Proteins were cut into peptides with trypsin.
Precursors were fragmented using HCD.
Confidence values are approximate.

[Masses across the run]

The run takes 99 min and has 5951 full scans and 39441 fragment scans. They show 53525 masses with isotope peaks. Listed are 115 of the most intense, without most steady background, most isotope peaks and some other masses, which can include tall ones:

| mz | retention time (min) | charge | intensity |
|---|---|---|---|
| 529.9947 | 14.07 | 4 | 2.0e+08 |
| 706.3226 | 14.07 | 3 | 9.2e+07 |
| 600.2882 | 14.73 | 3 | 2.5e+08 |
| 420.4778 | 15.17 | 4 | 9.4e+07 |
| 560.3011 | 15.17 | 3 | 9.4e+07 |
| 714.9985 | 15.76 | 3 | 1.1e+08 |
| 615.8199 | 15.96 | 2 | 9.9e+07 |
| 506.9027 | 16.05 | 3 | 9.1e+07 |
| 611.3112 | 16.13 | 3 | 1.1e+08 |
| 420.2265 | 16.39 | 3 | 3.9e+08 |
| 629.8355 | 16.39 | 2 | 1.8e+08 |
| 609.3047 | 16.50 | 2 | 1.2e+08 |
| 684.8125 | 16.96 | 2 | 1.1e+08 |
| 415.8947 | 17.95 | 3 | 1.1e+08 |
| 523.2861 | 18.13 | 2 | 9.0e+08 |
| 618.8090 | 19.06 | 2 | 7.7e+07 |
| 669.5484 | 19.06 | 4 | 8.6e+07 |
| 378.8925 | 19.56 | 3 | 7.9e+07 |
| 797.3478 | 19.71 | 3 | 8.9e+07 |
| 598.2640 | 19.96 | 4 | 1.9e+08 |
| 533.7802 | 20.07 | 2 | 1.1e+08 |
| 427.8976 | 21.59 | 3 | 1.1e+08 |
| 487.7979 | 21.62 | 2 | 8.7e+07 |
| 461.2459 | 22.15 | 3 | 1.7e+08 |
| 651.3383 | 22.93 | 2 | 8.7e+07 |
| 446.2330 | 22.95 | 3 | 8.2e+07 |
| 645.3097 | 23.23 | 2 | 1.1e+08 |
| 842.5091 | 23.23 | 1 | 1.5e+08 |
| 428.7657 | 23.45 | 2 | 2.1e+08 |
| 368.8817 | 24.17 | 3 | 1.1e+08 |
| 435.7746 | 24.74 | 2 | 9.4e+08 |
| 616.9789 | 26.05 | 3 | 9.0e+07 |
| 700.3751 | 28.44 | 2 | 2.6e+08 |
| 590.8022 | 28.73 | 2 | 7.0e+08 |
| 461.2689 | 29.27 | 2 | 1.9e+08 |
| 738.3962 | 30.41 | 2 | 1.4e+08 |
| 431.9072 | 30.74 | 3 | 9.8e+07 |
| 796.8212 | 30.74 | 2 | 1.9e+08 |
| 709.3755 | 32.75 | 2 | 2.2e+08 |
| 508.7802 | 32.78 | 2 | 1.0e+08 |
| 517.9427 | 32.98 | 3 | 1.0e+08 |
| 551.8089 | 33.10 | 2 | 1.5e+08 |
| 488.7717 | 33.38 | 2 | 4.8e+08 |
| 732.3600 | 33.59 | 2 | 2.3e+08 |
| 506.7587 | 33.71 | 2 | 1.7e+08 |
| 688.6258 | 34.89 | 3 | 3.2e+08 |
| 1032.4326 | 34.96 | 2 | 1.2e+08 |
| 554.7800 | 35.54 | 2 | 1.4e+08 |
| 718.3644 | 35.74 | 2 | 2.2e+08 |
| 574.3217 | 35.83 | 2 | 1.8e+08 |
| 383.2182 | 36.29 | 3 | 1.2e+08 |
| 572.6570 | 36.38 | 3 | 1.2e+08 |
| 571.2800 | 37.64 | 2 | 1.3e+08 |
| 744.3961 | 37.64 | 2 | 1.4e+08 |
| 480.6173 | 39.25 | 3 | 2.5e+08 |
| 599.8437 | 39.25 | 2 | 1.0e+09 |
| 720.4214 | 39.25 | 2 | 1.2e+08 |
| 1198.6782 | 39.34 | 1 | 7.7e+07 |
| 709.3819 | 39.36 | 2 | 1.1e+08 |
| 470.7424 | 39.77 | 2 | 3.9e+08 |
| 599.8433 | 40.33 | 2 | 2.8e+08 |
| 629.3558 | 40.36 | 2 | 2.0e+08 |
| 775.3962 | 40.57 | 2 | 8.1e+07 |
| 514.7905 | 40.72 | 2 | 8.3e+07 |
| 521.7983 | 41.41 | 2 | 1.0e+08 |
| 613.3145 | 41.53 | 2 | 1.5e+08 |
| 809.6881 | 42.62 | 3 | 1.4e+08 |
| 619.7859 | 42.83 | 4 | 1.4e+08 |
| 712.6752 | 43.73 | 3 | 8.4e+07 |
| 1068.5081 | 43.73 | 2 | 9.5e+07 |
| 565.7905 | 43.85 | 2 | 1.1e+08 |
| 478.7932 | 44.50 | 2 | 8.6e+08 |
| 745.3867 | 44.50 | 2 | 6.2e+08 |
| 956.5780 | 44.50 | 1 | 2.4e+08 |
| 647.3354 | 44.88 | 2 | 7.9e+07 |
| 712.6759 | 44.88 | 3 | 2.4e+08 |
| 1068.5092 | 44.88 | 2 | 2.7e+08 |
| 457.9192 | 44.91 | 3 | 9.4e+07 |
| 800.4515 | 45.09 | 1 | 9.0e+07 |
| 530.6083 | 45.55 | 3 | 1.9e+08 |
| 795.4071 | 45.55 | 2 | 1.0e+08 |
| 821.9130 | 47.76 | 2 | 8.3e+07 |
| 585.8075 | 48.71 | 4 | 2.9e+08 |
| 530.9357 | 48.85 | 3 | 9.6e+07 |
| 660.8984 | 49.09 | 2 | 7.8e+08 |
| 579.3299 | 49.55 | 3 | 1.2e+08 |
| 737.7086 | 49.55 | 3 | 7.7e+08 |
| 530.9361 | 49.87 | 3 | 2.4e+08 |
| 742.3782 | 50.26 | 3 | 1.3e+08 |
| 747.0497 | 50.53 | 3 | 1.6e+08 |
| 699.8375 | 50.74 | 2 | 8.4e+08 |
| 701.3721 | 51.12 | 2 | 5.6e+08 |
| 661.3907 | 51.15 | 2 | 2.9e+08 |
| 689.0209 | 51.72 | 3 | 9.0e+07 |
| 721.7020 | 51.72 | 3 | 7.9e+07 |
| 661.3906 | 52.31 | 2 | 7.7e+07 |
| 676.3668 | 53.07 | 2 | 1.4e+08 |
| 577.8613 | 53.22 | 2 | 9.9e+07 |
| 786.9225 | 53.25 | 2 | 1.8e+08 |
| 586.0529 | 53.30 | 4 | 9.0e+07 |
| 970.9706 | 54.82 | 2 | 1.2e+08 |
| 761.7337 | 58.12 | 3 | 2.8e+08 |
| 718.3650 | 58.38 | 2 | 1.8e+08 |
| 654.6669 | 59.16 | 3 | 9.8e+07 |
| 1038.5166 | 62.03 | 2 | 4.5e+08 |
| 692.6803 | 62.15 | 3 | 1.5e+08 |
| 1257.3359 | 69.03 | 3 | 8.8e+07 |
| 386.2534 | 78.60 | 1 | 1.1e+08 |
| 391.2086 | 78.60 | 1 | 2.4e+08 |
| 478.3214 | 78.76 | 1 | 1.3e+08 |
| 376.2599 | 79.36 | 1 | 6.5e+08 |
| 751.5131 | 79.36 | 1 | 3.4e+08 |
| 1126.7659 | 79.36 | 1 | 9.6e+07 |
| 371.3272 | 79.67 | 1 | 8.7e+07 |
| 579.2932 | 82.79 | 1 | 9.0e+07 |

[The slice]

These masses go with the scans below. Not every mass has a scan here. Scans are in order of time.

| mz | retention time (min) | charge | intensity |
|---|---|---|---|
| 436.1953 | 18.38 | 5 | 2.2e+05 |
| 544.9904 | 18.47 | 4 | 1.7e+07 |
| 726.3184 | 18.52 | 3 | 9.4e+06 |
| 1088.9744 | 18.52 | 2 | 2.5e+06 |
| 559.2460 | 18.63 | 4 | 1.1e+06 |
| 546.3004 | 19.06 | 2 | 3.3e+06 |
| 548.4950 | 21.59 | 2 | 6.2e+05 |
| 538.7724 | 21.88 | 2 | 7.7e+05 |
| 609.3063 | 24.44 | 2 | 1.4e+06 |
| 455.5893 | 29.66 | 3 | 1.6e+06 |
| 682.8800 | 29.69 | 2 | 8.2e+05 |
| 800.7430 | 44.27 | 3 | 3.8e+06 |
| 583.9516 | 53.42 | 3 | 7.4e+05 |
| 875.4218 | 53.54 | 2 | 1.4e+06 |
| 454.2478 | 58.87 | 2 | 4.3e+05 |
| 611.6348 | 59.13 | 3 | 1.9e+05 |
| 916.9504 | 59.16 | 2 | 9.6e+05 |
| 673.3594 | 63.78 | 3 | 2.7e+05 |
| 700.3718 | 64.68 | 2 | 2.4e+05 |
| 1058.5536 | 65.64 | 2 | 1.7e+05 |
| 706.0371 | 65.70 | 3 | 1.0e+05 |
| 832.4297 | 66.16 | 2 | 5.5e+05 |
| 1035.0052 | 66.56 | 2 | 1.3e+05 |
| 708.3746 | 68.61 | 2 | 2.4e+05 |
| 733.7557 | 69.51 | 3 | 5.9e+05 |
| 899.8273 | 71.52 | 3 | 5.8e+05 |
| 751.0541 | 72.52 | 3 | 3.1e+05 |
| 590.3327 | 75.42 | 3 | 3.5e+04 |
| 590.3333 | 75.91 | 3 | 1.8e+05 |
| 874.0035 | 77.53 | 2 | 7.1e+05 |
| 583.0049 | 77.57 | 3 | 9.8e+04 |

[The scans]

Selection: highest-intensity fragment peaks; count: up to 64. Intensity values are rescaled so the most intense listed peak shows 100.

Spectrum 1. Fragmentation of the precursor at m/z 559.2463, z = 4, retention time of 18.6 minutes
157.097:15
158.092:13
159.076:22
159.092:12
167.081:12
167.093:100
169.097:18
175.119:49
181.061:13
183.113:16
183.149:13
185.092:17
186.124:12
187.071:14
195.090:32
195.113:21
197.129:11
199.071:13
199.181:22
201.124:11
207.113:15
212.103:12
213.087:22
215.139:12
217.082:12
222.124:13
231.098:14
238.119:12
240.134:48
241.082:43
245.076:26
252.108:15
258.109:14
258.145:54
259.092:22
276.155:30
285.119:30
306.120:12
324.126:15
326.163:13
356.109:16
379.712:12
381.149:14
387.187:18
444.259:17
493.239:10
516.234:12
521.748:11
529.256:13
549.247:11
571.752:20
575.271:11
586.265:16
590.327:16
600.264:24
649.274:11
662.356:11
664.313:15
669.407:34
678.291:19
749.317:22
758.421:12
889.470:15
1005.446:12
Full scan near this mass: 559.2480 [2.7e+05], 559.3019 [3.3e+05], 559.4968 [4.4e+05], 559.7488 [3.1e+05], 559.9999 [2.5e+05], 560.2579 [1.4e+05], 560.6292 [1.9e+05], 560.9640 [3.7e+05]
Peptide call: HGEWRPSYEK(+57.02)EEDEEEK
Assignment confidence: unlikely, 15%
Next best: H(+57.02)GEWRPSYEKEEDEEEK, unlikely, 10%; (+57.02)-HGEWRPSYEKEEDEEEK, unlikely, 10%; something else, likely, 65%
The peaks do not settle the modification site.
Peak identities, assuming the first: y2 = 276.155 | y5 = 649.274 | b2 = 195.090 | b3 = 324.126 | b9^2 = 571.752 | b10^2 = 664.313 | y2-H2O = 258.145 | y3-H2O = 387.187 | y4-H2O = 516.234 | y6-NH3^2 = 381.149 | b3-H2O = 306.120 | a2 = 167.093 | int GEWR = 529.256 | immonium W = 159.092

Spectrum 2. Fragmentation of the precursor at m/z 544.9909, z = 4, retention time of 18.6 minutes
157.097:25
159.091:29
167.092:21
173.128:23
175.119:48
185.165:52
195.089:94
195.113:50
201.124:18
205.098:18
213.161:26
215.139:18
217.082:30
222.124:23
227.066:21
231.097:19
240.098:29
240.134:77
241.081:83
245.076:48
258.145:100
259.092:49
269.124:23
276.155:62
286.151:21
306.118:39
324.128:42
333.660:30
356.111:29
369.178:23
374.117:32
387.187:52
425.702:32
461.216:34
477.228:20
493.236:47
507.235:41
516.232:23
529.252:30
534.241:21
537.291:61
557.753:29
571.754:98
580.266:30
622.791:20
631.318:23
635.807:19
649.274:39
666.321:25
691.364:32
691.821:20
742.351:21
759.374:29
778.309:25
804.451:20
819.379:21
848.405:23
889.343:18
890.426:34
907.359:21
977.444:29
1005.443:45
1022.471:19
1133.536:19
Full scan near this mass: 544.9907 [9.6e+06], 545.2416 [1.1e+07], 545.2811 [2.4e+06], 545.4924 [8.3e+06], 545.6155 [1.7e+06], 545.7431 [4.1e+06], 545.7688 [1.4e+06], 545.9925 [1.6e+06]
Peptide call: HGEWRPSYEKEEDEEEK
Assignment confidence: confident, 99%
Peak identities: y2 = 276.155 | y4 = 534.241 | y5 = 649.274 | y6 = 778.309 | y7 = 907.359 | b2 = 195.089 | b3 = 324.128 | b5 = 666.321 | b5^2 = 333.660 | b7^2 = 425.702 | b8^2 = 507.235 | b9^2 = 571.754 | b10^2 = 635.807 | y2-H2O = 258.145 | y3-H2O = 387.187 | y4-H2O = 516.232 | y7-H2O = 889.343 | b3-H2O = 306.118 | b11-NH3^2 = 691.821 | a2 = 167.092 | int EED-H2O = 356.111 | int EED = 374.117 | int GEWR = 529.252 | immonium W = 159.091

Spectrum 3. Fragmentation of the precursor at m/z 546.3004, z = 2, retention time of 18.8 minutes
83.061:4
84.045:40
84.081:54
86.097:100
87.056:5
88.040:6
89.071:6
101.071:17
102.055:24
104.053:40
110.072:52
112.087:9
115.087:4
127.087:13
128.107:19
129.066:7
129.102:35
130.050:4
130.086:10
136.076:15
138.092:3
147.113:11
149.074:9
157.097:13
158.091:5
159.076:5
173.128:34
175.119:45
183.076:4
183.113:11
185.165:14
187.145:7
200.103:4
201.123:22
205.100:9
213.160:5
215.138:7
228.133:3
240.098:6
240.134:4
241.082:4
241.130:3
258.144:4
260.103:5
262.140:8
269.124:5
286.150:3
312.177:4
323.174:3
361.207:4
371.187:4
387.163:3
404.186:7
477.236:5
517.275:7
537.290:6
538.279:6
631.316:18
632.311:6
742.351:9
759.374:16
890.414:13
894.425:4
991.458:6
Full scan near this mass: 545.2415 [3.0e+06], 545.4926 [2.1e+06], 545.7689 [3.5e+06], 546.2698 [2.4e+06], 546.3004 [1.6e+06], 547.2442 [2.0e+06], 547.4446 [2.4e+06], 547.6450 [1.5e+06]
Peptide call: ISSATSAIVDK
Assignment confidence: probable, 90%
Peak identities: y1 = 147.113 | y2 = 262.140 | y3 = 361.207 | b2 = 201.123 | y1-H2O = 129.102 | y1-NH3 = 130.086 | b2-H2O = 183.113 | a2 = 173.128 | precursor-H2O^2 = 537.290 | immonium K-NH3 = 84.081 | immonium L/I = 86.097 | immonium D = 88.040
Probable second peptide in the scan: VTMQNLNDR, 2+, precursor 545.77. Ions: y1 = 175.119 | y3 = 404.186 | y4 = 517.275 | y5 = 631.316 | y6 = 759.374 | y7 = 890.414 | y8 = 991.458

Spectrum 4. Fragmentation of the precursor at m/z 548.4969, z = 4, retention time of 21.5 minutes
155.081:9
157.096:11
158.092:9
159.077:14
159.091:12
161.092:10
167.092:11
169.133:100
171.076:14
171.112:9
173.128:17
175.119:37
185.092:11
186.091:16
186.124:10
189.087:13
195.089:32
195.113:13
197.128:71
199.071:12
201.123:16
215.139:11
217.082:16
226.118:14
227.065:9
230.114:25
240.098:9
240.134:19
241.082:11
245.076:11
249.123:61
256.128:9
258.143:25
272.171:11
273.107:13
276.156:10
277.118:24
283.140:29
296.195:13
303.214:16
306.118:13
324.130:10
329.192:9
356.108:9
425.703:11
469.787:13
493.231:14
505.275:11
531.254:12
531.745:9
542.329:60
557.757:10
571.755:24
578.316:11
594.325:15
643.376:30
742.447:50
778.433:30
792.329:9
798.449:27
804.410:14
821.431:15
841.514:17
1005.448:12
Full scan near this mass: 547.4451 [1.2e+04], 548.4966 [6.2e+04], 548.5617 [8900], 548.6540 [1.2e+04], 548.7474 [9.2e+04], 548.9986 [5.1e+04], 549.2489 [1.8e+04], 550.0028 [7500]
Peptide call: HGEWRPSYEKEE(+14.02)DEEEK
Assignment confidence: unlikely, 10%
Next best: HGEWRPSYEKEEDEE(+14.02)EK, unlikely, 10%; HGEWRPSYEKEEDE(+14.02)EEK, unlikely, 10%; HGEWRPSYEKEED(+14.02)EEEK, unlikely, 5%; something else, likely, 65%
The peaks do not settle the modification site.
Peak identities, assuming the first: y2 = 276.156 | y6 = 792.329 | b2 = 195.089 | b3 = 324.130 | b7^2 = 425.703 | b9^2 = 571.755 | y2-H2O = 258.143 | b3-H2O = 306.118 | a2 = 167.092 | immonium W = 159.091

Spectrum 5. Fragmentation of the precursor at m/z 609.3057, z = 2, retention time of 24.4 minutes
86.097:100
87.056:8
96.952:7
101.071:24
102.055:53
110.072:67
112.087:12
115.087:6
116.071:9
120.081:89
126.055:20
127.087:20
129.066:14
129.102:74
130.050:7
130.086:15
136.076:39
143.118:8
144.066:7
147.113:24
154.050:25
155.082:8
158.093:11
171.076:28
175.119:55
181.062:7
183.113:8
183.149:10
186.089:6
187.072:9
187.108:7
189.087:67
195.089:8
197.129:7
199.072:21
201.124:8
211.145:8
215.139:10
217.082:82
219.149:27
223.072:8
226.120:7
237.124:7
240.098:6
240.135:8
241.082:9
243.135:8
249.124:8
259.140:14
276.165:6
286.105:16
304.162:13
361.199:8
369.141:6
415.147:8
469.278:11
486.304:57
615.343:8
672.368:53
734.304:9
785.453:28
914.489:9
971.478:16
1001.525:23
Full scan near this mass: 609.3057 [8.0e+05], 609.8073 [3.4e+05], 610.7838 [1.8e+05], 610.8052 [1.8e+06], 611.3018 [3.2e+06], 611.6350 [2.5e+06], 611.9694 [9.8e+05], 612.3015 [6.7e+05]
Peptide call: SESELGEPLTR
Assignment confidence: confident, 99%
Peak identities: y1 = 175.119 | y2 = 276.165 | y4 = 486.304 | y5 = 615.343 | y6 = 672.368 | y7 = 785.453 | y8 = 914.489 | y9 = 1001.525 | b2 = 217.082 | y1-NH3 = 158.093 | y2-NH3 = 259.140 | y4-NH3 = 469.278 | b2-H2O = 199.072 | b3-H2O = 286.105 | b4-H2O = 415.147 | a2 = 189.087 | int PL-CO = 183.149 | int GE = 187.072 | int LT-H2O = 197.129 | int PL = 211.145 | int LT = 215.139 | int EL = 243.135 | immonium L/I = 86.097 | immonium E = 102.055 | immonium R-NH3 = 112.087

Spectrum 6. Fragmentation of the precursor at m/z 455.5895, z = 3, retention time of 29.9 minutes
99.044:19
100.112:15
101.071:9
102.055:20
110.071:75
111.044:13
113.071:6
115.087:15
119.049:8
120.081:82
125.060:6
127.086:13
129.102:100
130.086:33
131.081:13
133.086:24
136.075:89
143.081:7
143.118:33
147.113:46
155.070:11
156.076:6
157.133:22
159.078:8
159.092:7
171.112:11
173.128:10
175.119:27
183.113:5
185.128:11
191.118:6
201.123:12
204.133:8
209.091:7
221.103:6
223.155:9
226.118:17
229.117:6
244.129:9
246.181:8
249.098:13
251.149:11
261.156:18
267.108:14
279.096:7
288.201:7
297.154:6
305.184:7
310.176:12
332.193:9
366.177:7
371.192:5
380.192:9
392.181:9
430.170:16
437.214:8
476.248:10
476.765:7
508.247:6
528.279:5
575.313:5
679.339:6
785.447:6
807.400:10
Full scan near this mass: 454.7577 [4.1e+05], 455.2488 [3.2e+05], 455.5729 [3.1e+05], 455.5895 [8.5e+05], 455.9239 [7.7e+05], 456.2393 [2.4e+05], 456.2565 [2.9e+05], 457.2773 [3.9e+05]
Peptide call: IAVEHLEQIANK
Assignment confidence: probable, 90%
Peak identities: y1 = 147.113 | y2 = 261.156 | y2^2 = 131.081 | y3 = 332.193 | y8^2 = 476.765 | b2 = 185.128 | y1-H2O = 129.102 | y1-NH3 = 130.086 | y2-NH3 = 244.129 | a2 = 157.133 | int VEH = 366.177 | int LEQ = 371.192 | int EHL = 380.192 | int AVEH = 437.214 | immonium Q = 101.071 | immonium E = 102.055 | immonium H = 110.071

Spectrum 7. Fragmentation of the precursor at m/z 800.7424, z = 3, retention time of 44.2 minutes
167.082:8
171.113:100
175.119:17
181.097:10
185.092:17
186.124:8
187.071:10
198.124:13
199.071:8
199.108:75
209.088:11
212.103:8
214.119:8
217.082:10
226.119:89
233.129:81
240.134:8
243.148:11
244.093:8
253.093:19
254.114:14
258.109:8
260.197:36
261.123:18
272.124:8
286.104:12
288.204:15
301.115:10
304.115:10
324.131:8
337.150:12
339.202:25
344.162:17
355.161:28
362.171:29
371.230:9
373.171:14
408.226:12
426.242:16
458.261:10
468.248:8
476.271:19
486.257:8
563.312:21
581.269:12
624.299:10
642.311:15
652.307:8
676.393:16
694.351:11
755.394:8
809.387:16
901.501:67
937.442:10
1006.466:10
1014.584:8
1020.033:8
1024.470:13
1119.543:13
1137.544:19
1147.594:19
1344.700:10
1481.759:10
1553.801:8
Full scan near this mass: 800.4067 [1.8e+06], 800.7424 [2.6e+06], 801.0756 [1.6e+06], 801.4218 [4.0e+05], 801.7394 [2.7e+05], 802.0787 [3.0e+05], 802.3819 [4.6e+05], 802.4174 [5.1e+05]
Peptide call: TPYPSSTIAHDQSLPQLSSEIK selected as M+1
Assignment confidence: probable, 90%
Peak identities: y2 = 260.197 | y4 = 476.271 | y6 = 676.393 | y8 = 901.501 | y9 = 1014.584 | y12 = 1344.700 | y13 = 1481.759 | b2 = 199.108 | b3 = 362.171 | y3-H2O = 371.230 | y4-H2O = 458.261 | b2-H2O = 181.097 | b3-H2O = 344.162 | a2 = 171.113 | int PSS-H2O = 254.114 | int PSS = 272.124 | int SSE-H2O = 286.104 | int SSE = 304.115 | int AHD = 324.131 | int LPQ = 339.202 | int PSST = 373.171 | int PSSTI = 486.257 | int PQLSSE = 642.311

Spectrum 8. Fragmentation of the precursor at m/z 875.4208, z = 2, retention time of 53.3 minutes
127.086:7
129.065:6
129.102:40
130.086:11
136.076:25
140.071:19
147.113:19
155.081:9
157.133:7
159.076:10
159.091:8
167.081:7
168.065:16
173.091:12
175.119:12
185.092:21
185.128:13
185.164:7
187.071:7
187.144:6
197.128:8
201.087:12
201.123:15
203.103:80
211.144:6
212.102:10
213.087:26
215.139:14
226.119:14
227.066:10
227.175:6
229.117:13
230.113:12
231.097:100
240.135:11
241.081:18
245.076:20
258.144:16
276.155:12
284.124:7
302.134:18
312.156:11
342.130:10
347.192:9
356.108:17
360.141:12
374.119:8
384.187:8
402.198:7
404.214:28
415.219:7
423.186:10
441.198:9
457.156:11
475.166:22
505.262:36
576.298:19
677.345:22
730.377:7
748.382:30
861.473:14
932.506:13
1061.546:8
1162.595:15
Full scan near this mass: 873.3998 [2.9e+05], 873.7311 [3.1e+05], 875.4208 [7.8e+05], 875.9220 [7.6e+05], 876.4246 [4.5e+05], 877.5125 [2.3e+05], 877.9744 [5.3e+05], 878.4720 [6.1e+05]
Peptide call: TEEDLTEAIATATGAEK
Assignment confidence: confident, 99%
Peak identities: y1 = 147.113 | y2 = 276.155 | y3 = 347.192 | y4 = 404.214 | y5 = 505.262 | y6 = 576.298 | y7 = 677.345 | y8 = 748.382 | y9 = 861.473 | y10 = 932.506 | y11 = 1061.546 | y12 = 1162.595 | b2 = 231.097 | b3 = 360.141 | b4 = 475.166 | y1-H2O = 129.102 | y1-NH3 = 130.086 | y2-H2O = 258.144 | y8-H2O = 730.377 | b2-H2O = 213.087 | b3-H2O = 342.130 | b4-H2O = 457.156 | a2 = 203.103 | int GA = 129.065 | int AT-H2O = 155.081 | int AI-CO = 157.133 | int TG = 159.076 | int AT = 173.091 | int AI = 185.128 | int LT-CO = 187.144 | int LT-H2O = 197.128 | int EA = 201.087 | int DL-CO = 201.123 | int ATG-H2O = 212.102 | int LT = 215.139 | int ED-H2O = 227.066 | int DL = 229.117 | int ATG = 230.113 | int ED = 245.076 | int TEA-H2O = 284.124 | int TEA = 302.134 | int EED-H2O = 356.108 | int EED = 374.119 | int LTEA = 415.219

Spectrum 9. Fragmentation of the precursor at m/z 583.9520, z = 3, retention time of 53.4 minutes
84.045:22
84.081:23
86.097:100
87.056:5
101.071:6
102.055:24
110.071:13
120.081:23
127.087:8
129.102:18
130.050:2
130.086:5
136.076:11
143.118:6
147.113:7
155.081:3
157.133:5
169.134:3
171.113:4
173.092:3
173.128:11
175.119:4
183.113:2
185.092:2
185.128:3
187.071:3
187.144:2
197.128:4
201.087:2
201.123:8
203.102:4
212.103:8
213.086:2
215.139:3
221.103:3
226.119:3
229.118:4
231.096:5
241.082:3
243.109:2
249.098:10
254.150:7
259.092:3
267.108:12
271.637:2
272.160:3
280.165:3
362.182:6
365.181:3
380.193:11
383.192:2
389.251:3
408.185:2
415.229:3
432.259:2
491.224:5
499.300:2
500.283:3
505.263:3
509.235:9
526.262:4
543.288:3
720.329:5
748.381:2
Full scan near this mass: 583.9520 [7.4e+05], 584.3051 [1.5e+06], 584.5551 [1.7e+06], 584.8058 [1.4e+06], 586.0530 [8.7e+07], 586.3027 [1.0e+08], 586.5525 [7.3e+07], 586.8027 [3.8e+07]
Same neutral mass as scan 8, at another charge and at about the same time. The peaks in common include that scan's b2, y1, y5 and y8.
Peptide call: TEEDLTEAIATATGAEK
Assignment confidence: probable, 90%
Peak identities: y1 = 147.113 | y5 = 505.263 | y8 = 748.381 | b2 = 231.096 | y1-H2O = 129.102 | y1-NH3 = 130.086 | b2-H2O = 213.086 | a2 = 203.102 | immonium E-H2O = 84.045 | immonium K-NH3 = 84.081 | immonium L/I = 86.097 | immonium E = 102.055

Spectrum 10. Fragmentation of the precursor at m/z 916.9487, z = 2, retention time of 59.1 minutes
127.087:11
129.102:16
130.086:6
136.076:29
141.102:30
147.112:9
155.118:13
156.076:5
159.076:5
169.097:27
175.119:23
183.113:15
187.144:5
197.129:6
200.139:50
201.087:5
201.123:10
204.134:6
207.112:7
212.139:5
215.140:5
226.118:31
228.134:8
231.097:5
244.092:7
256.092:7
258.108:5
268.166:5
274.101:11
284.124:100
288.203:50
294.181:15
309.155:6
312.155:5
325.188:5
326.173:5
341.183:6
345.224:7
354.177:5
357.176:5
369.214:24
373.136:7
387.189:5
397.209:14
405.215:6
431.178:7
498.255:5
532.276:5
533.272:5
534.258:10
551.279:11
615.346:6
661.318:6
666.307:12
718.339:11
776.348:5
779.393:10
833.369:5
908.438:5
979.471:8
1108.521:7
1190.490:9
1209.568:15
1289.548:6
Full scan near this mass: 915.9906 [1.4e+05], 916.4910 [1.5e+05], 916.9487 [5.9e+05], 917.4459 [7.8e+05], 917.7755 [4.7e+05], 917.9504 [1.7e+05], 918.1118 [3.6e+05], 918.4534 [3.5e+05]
Peptide call: NLPADITEAEIDQEFK
Assignment confidence: confident, 99%
Peak identities: y1 = 147.112 | y2 = 294.181 | y4 = 551.279 | y5 = 666.307 | y6 = 779.393 | y7 = 908.438 | y8 = 979.471 | y9 = 1108.521 | y10 = 1209.568 | b2 = 228.134 | b3 = 325.188 | y1-H2O = 129.102 | y1-NH3 = 130.086 | y3-H2O = 405.215 | y4-H2O = 533.272 | y4-NH3 = 534.258 | a2 = 200.139 | int PAD = 284.124 | int IDQ = 357.176 | int DQE = 373.136 | int LPAD = 397.209 | int TEAE = 431.178 | int PADIT = 498.255

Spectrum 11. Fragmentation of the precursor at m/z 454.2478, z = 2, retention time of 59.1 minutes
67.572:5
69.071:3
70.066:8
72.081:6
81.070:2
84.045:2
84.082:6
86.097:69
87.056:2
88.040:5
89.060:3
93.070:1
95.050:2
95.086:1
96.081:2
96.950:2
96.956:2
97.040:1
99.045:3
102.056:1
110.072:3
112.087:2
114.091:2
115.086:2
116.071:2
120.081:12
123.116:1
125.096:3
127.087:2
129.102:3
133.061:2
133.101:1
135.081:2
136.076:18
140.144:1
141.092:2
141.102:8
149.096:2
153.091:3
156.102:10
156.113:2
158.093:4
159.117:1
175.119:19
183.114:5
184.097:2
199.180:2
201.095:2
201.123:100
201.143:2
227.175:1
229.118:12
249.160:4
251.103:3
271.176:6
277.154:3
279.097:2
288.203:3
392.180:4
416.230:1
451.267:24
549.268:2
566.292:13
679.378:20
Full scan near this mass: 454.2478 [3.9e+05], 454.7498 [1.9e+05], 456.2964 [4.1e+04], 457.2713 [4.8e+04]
Peptide call: DILDYLR
Assignment confidence: likely, 80%
Next best: something else, unlikely, 20%
Peak identities: y1 = 175.119 | y2 = 288.203 | y3 = 451.267 | y4 = 566.292 | y5 = 679.378 | b2 = 229.118 | y1-NH3 = 158.093 | y2-NH3 = 271.176 | y4-NH3 = 549.268 | a1 = 88.040 | a2 = 201.123 | int IL-CO = 199.180 | int IL = 227.175 | int YL-CO = 249.160 | int DY-CO = 251.103 | int YL = 277.154 | int DY = 279.097 | int LDY = 392.180 | immonium L/I = 86.097 | immonium R-NH3 = 112.087 | immonium Y = 136.076

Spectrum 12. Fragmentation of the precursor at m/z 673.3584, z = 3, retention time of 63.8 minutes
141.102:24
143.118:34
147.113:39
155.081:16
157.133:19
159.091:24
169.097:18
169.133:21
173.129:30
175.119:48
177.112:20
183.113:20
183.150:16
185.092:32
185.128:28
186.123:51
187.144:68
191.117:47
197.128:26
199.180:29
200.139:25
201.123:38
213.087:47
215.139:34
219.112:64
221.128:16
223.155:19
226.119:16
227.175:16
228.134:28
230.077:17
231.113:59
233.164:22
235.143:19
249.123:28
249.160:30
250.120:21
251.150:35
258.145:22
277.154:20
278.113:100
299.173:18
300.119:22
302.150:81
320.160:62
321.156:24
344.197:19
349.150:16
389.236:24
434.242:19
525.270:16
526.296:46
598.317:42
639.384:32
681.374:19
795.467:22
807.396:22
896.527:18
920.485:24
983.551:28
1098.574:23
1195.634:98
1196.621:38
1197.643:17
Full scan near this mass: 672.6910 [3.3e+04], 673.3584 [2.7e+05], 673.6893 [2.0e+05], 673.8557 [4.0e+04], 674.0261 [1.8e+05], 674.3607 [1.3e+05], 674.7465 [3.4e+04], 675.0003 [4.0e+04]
Peptide call: GGYLAFTLPDSTGVLHLEK
Assignment confidence: confident, 99%
Peak identities: y1 = 147.113 | y3 = 389.236 | y4 = 526.296 | y5 = 639.384 | y7 = 795.467 | y8 = 896.527 | y9 = 983.551 | y10 = 1098.574 | y11 = 1195.634 | y11^2 = 598.317 | b3 = 278.113 | b9 = 920.485 | y2-H2O = 258.145 | a3 = 250.120 | int PDS = 300.119 | int AFT-H2O = 302.150 | int AFT = 320.160

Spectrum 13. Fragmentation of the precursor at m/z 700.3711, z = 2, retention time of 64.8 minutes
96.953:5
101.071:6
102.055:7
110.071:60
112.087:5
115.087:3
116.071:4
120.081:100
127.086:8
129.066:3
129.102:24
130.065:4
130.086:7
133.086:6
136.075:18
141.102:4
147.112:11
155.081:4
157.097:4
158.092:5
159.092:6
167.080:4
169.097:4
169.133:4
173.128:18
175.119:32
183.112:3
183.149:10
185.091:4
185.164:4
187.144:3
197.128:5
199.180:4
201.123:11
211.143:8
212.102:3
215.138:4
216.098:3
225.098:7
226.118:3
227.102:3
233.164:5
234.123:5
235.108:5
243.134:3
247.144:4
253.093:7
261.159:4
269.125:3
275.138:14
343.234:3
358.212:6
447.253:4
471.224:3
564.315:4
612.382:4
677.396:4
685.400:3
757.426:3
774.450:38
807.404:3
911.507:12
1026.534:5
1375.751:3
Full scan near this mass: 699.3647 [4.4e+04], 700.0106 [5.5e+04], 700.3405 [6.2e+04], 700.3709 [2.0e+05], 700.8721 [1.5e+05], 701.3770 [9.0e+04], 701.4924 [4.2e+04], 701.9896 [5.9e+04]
Peptide call: (+27.99)-VFVDHPLFLER
Assignment confidence: probable, 85%
Next best: something else, unlikely, 15%
Peak identities: y1 = 175.119 | y4 = 564.315 | y5 = 677.396 | y6 = 774.450 | y7 = 911.507 | y8 = 1026.534 | b2 = 275.138 | y1-NH3 = 158.092 | y6-NH3 = 757.426 | y7-H2O^2 = 447.253 | b4-H2O = 471.224 | a2 = 247.144 | int PL-CO = 183.149 | int PL = 211.143 | int LE-CO = 215.138 | int DH-CO = 225.098 | int LF-CO = 233.164 | int LE = 243.134 | int DH = 253.093 | int LF = 261.159 | int PLF = 358.212 | immonium E = 102.055 | immonium H = 110.071 | immonium R-NH3 = 112.087 | immonium F = 120.081

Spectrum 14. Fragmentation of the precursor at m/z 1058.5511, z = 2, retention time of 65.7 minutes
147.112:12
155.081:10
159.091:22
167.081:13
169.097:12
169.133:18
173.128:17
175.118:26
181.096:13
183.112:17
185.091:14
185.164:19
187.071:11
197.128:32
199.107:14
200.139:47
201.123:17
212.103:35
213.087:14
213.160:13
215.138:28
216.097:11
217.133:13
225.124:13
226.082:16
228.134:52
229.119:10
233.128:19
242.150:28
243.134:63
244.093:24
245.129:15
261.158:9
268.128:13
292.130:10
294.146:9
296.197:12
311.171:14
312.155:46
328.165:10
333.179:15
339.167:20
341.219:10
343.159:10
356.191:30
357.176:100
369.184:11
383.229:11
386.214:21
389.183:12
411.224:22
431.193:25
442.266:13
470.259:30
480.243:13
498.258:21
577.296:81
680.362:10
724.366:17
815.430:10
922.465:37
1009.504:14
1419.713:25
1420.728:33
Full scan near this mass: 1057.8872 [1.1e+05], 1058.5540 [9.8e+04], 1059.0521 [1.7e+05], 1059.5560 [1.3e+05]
Peptide call: LENIQVPVDVSPTFPFADK
Assignment confidence: confident, 99%
Peak identities: y1 = 147.112 | y3 = 333.179 | y4 = 480.243 | y5 = 577.296 | y6 = 724.366 | y8 = 922.465 | y9 = 1009.504 | y13 = 1419.713 | b2 = 243.134 | b3 = 357.176 | b4 = 470.259 | b2-H2O = 225.124 | b3-H2O = 339.167 | b6-NH3 = 680.362 | a2 = 215.138 | a4 = 442.266 | int VPV = 296.197 | int PVD = 312.155 | int IQV = 341.219 | int NIQ = 356.191 | int VPVD = 411.224 | int PFAD = 431.193 | int PVDVS = 498.258 | y13 13C = 1420.728

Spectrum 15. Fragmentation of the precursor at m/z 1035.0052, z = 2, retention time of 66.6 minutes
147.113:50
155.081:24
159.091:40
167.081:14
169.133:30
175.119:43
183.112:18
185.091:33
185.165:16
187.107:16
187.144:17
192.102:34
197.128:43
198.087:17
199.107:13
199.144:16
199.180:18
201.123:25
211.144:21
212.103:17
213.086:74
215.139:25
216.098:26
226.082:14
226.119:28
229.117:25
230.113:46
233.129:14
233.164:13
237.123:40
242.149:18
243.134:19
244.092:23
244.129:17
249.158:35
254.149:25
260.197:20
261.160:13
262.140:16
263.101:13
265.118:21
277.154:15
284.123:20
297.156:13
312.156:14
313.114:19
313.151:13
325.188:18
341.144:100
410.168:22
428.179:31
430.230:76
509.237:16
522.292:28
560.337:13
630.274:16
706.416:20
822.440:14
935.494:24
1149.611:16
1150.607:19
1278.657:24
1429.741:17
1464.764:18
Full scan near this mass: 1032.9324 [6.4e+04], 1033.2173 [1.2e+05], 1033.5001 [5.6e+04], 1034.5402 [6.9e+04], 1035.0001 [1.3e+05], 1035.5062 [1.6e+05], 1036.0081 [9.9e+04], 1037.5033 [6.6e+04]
Peptide call: YTPDQSVELTNDAIDFLK
Assignment confidence: confident, 99%
Peak identities: y1 = 147.113 | y2 = 260.197 | y4 = 522.292 | y6 = 706.416 | y10 = 1149.611 | y11 = 1278.657 | y13 = 1464.764 | b2 = 265.118 | a2 = 237.123 | y10 13C = 1150.607

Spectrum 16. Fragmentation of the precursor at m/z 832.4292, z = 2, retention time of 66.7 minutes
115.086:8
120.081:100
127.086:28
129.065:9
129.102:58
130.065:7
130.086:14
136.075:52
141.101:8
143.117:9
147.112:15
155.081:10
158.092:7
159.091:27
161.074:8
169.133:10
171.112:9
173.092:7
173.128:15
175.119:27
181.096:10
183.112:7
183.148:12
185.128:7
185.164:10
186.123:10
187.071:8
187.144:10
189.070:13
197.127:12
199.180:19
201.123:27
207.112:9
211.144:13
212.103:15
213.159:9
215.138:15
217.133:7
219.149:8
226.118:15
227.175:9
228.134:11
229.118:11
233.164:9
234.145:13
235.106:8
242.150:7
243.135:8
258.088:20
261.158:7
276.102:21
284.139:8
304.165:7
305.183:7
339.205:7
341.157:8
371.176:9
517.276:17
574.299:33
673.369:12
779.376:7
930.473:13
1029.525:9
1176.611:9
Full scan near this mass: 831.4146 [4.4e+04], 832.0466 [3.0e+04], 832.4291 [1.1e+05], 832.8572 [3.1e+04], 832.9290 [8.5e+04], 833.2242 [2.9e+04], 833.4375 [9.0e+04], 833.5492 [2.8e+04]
Peptide call: GMSLVFVGAEVGPWSK
Assignment confidence: confident, 99%
Peak identities: y1 = 147.112 | y2 = 234.145 | y4 = 517.276 | y5 = 574.299 | y6 = 673.369 | y9 = 930.473 | y10 = 1029.525 | y11 = 1176.611 | b2 = 189.070 | b3 = 276.102 | y1-H2O = 129.102 | y1-NH3 = 130.086 | b3-H2O = 258.088 | b4-H2O = 371.176 | a2 = 161.074 | int VGA = 228.134 | int FVG = 304.165 | immonium F = 120.081 | immonium W = 159.091

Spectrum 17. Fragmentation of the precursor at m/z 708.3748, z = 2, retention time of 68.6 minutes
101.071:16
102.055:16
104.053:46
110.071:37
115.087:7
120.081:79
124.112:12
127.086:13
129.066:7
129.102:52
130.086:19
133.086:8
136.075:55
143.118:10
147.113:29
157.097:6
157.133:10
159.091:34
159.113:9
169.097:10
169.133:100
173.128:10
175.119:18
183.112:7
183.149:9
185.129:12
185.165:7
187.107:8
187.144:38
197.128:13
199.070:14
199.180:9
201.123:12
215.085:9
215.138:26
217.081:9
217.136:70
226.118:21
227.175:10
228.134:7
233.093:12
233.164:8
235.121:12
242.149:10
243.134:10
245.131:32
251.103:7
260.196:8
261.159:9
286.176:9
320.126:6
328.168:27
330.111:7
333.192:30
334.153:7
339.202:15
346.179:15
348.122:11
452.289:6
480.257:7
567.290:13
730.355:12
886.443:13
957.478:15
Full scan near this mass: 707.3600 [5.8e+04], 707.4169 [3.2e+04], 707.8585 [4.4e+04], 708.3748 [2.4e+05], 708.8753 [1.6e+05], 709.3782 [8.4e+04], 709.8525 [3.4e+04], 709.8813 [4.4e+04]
Peptide call: LMTLAGVYSFWK
Assignment confidence: confident, 99%
Peak identities: y1 = 147.113 | y2 = 333.192 | y3 = 480.257 | y4 = 567.290 | y5 = 730.355 | y7 = 886.443 | y8 = 957.478 | b2 = 245.131 | b3 = 346.179 | y1-H2O = 129.102 | y1-NH3 = 130.086 | b3-H2O = 328.168 | a2 = 217.136 | int AG-CO = 101.071 | int AG = 129.066 | int GV = 157.097 | int LA-CO = 157.133 | int LA = 185.129 | int TL-CO = 187.144 | int TL-H2O = 197.128 | int MT-H2O = 215.085 | int TL = 215.138 | int AGV = 228.134 | int MT = 233.093 | int LAG = 242.149 | int YS = 251.103 | int TLA = 286.176 | int FW = 334.153 | immonium M = 104.053 | immonium F = 120.081 | immonium Y = 136.075 | immonium W = 159.091

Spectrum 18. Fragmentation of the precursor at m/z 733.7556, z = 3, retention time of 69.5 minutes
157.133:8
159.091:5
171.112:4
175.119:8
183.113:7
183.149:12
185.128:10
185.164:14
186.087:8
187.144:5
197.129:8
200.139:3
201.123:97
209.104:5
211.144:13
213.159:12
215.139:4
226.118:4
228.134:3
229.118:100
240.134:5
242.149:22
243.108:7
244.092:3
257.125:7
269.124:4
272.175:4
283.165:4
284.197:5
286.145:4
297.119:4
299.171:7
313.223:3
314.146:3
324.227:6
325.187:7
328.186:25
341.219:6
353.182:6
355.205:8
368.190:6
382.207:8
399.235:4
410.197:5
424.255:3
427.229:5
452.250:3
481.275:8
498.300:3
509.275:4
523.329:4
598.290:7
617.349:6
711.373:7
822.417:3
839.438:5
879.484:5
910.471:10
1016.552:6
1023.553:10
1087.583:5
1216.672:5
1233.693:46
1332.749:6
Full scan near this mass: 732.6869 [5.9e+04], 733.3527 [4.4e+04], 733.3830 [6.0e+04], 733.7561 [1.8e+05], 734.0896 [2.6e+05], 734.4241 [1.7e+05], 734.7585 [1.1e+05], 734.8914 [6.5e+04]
Peptide call: DLVLGQGALVPLLAQLNEHAK
Assignment confidence: confident, 99%
Peak identities: y3 = 355.205 | y5 = 598.290 | y6 = 711.373 | y7 = 839.438 | y8 = 910.471 | y9 = 1023.553 | y11 = 1233.693 | y11^2 = 617.349 | y12 = 1332.749 | b2 = 229.118 | b3 = 328.186 | y2-H2O = 200.139 | y7-NH3 = 822.417 | y11-NH3 = 1216.672 | a2 = 201.123 | int AL-CO = 157.133 | int LG = 171.112 | int PL-CO = 183.149 | int AL = 185.128 | int LV-CO = 185.164 | int GQ = 186.087 | int VP = 197.129 | int HA = 209.104 | int PL = 211.144 | int LV = 213.159 | int LN = 228.134 | int QL = 242.149 | int GQG = 243.108 | int NE = 244.092 | int QGA = 257.125 | int ALV = 284.197 | int LGQ = 299.171 | int GQGA = 314.146 | int PLL = 324.227 | int GALV = 341.219 | int AQLN = 427.229

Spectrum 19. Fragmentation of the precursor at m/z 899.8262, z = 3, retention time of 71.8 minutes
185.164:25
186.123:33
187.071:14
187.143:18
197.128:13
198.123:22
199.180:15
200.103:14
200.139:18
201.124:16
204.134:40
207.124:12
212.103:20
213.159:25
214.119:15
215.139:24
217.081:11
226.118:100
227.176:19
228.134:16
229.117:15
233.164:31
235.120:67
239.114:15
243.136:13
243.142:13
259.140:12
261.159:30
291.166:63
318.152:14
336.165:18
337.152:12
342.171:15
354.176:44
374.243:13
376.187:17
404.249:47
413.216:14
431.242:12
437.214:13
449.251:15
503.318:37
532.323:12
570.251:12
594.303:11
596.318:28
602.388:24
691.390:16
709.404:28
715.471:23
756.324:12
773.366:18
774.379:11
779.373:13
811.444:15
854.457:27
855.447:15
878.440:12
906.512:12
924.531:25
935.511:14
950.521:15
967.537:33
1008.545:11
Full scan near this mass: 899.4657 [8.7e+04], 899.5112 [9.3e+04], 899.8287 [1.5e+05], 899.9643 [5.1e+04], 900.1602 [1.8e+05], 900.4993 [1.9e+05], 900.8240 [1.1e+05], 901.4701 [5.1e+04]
Peptide call: SK(+43.01)PHTIFLPQQTDADFILVVLSGK
Assignment confidence: unlikely, 35%
Next best: something else, likely, 65%
Peak identities: y2 = 204.134 | y3 = 291.166 | y4 = 404.249 | y5 = 503.318 | y6 = 602.388 | y7 = 715.471 | b2 = 259.140 | b5 = 594.303 | b7 = 854.457 | b8 = 967.537 | y2-H2O = 186.123 | int PHT = 336.165 | int PQQ = 354.176 | int IFL = 374.243 | int DFI = 376.187 | int PHTI = 449.251 | int PQQTD = 570.251 | int PHTIF = 596.318 | int PHTIFL = 709.404

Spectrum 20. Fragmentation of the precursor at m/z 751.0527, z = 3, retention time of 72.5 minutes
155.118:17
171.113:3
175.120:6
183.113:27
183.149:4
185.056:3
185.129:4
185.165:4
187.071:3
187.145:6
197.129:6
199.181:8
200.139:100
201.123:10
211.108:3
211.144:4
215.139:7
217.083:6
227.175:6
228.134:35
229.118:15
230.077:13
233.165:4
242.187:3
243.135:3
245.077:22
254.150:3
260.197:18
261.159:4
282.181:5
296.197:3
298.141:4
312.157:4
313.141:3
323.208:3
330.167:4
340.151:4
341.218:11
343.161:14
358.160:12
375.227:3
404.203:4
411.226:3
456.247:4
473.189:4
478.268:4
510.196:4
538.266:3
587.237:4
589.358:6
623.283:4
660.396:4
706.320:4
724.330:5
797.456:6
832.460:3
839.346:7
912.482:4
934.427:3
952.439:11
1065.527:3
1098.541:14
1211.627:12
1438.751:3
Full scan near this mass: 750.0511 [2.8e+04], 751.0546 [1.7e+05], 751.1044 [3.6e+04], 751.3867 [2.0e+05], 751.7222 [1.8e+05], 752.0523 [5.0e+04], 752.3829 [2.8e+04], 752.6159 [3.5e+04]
Peptide call: NLIDELDNILGEDHATLDLK
Assignment confidence: confident, 99%
Peak identities: y2 = 260.197 | y3 = 375.227 | y5 = 589.358 | y6 = 660.396 | y7 = 797.456 | y8 = 912.482 | y10 = 1098.541 | y11 = 1211.627 | y13 = 1438.751 | b2 = 228.134 | b3 = 341.218 | b4 = 456.247 | y2-H2O = 242.187 | b2-NH3 = 211.108 | b3-H2O = 323.208 | a2 = 200.139 | int LG = 171.113 | int GE = 187.071 | int TL-CO = 187.145 | int TL-H2O = 197.129 | int LI-CO = 199.181 | int ID-CO = 201.123 | int TL = 215.139 | int DE-CO = 217.083 | int LI = 227.175 | int ID = 229.118 | int DN = 230.077 | int EL = 243.135 | int DE = 245.077 | int TLD-H2O = 312.157 | int TLD = 330.167 | int IDE-H2O = 340.151 | int LDN = 343.161 | int IDE = 358.160 | int DELD = 473.189

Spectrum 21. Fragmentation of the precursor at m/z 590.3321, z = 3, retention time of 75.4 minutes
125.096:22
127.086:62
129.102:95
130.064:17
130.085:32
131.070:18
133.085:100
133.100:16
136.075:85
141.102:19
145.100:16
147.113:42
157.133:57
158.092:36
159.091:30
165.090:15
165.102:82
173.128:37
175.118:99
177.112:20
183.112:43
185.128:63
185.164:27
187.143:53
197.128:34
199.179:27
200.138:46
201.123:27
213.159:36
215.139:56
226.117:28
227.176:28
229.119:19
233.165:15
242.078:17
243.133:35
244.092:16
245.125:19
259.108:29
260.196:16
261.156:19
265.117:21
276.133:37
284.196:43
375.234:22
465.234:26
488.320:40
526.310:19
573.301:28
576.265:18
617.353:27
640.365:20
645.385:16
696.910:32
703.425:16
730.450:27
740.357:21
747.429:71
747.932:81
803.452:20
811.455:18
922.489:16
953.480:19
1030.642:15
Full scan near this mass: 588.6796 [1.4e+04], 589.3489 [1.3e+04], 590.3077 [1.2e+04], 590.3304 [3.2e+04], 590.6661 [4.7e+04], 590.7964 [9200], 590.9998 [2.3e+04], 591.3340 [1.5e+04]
Peptide call: FQTLIDLSVIEILSR with a sodium ion in place of a proton (+21.982 Da); the site is not settled
Assignment confidence: probable, 90%
Peak identities: y1 = 175.118 | y3 = 375.234 | y4 = 488.320 | y5 = 617.353 | y6 = 730.450 | y11^2 = 640.365 | y12^2 = 696.910 | y13^2 = 747.429 | y14^2 = 811.455 | b2 = 276.133 | b6 = 740.357 | y1-NH3 = 158.092 | y2-NH3 = 245.125 | b2-NH3 = 259.108 | int TLID(+21.98) = 465.234 | y13^2 13C = 747.932

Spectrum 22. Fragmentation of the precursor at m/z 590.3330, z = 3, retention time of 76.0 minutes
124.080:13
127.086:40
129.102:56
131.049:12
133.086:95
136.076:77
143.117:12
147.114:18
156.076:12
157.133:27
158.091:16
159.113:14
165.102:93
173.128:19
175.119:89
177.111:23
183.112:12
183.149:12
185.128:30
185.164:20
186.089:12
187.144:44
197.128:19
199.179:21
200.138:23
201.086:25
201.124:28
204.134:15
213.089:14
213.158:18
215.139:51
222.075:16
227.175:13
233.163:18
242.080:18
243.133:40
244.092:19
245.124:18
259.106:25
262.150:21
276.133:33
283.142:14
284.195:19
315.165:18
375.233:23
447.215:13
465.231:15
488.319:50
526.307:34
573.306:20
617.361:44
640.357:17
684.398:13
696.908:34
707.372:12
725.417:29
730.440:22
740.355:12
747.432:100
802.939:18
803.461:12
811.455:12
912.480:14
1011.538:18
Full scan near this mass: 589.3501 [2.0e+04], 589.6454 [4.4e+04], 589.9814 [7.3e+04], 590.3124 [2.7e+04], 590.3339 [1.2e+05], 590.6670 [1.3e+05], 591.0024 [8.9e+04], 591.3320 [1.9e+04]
Same precursor as scan 21. Shared peaks include scan 21's y3, y4, y5, y6, y11^2, y12^2, y13^2 and y14^2.
Peptide call: FQTLIDLSVIEILSR with a sodium ion in place of a proton (+21.982 Da) (unlocalised)
Assignment confidence: probable, 90%
Peak identities: y1 = 175.119 | y2 = 262.150 | y3 = 375.233 | y4 = 488.319 | y5 = 617.361 | y6 = 730.440 | y11^2 = 640.357 | y12^2 = 696.908 | y13^2 = 747.432 | y14^2 = 811.455 | b2 = 276.133 | b6 = 740.355 | y1-NH3 = 158.091 | y2-NH3 = 245.124 | y14-NH3^2 = 802.939 | b2-NH3 = 259.106 | int TLID(+21.98) = 465.231

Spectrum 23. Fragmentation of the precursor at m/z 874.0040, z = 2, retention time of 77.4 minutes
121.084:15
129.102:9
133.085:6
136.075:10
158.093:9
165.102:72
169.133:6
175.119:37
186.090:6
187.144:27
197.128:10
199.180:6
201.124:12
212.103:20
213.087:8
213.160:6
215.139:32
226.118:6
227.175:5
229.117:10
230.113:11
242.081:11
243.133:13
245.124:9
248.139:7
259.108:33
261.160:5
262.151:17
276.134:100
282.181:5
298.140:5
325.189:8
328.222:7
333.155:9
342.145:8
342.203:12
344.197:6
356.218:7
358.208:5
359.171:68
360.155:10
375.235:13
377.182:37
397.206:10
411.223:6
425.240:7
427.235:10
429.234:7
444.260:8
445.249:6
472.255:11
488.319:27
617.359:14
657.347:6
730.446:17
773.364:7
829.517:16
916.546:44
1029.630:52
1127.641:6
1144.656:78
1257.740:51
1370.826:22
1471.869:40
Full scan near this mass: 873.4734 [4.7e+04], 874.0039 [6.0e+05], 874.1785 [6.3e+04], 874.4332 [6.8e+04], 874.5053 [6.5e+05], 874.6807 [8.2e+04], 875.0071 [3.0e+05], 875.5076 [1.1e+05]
Relative to scan 21, the neutral mass is about 21.98 Da lighter. The peaks in common include scan 21's b2, y1, y3, y4, y5 and y6.
Peptide call: FQTLIDLSVIEILSR
Assignment confidence: confident, 99%
Peak identities: y1 = 175.119 | y2 = 262.151 | y3 = 375.235 | y4 = 488.319 | y5 = 617.359 | y6 = 730.446 | y7 = 829.517 | y8 = 916.546 | y9 = 1029.630 | y10 = 1144.656 | y11 = 1257.740 | y12 = 1370.826 | y13 = 1471.869 | b2 = 276.134 | b3 = 377.182 | y1-NH3 = 158.093 | y2-NH3 = 245.124 | y3-NH3 = 358.208 | b2-NH3 = 259.108 | b3-H2O = 359.171 | b3-NH3 = 360.155 | b4-H2O = 472.255 | a2 = 248.139 | int TL-CO = 187.144 | int TL-H2O = 197.128 | int LI-CO = 199.180 | int LS = 201.124 | int QT-H2O = 212.103 | int VI = 213.160 | int TL = 215.139 | int LI = 227.175 | int ID = 229.117 | int QT = 230.113 | int IE = 243.133 | int TLI = 328.222 | int LID = 342.203 | int IEI = 356.218 | int IDLS = 429.234

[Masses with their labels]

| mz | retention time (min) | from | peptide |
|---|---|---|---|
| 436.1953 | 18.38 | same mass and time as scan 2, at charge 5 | HGEWRPSYEKEEDEEEK |
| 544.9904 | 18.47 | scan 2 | HGEWRPSYEKEEDEEEK |
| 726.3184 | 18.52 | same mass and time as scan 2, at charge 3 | HGEWRPSYEKEEDEEEK |
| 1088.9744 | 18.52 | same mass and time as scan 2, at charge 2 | HGEWRPSYEKEEDEEEK |
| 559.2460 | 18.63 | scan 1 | HGEWRPSYEK(+57.02)EEDEEEK (only a guess) |
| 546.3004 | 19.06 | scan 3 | ISSATSAIVDK |
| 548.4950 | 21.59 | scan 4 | HGEWRPSYEKEE(+14.02)DEEEK (only a guess) |
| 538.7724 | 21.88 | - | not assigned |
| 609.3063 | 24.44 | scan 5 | SESELGEPLTR |
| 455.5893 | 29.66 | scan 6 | IAVEHLEQIANK |
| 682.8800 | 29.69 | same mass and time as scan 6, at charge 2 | IAVEHLEQIANK |
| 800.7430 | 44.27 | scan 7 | TPYPSSTIAHDQSLPQLSSEIK selected as M+1 |
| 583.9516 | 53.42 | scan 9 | TEEDLTEAIATATGAEK |
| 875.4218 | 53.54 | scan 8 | TEEDLTEAIATATGAEK |
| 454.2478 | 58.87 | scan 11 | DILDYLR (uncertain) |
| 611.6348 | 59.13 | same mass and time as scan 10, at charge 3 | NLPADITEAEIDQEFK |
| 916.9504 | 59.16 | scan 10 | NLPADITEAEIDQEFK |
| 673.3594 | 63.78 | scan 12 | GGYLAFTLPDSTGVLHLEK |
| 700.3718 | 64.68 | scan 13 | (+27.99)-VFVDHPLFLER |
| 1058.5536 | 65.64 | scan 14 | LENIQVPVDVSPTFPFADK |
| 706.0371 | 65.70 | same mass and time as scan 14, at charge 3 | LENIQVPVDVSPTFPFADK |
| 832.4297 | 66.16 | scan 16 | GMSLVFVGAEVGPWSK |
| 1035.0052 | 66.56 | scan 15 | YTPDQSVELTNDAIDFLK |
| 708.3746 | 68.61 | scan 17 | LMTLAGVYSFWK |
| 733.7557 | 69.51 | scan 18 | DLVLGQGALVPLLAQLNEHAK |
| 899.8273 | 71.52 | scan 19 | SK(+43.01)PHTIFLPQQTDADFILVVLSGK (only a guess) |
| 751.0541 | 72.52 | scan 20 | NLIDELDNILGEDHATLDLK |
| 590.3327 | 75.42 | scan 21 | FQTLIDLSVIEILSR and a sodium ion in place of a proton (+21.982 Da), position not fixed by the fragments |
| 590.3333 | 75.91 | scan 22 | FQTLIDLSVIEILSR with a sodium ion in place of a proton (+21.982 Da); the site is not settled |
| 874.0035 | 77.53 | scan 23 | FQTLIDLSVIEILSR |
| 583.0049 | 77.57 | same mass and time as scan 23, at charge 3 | FQTLIDLSVIEILSR |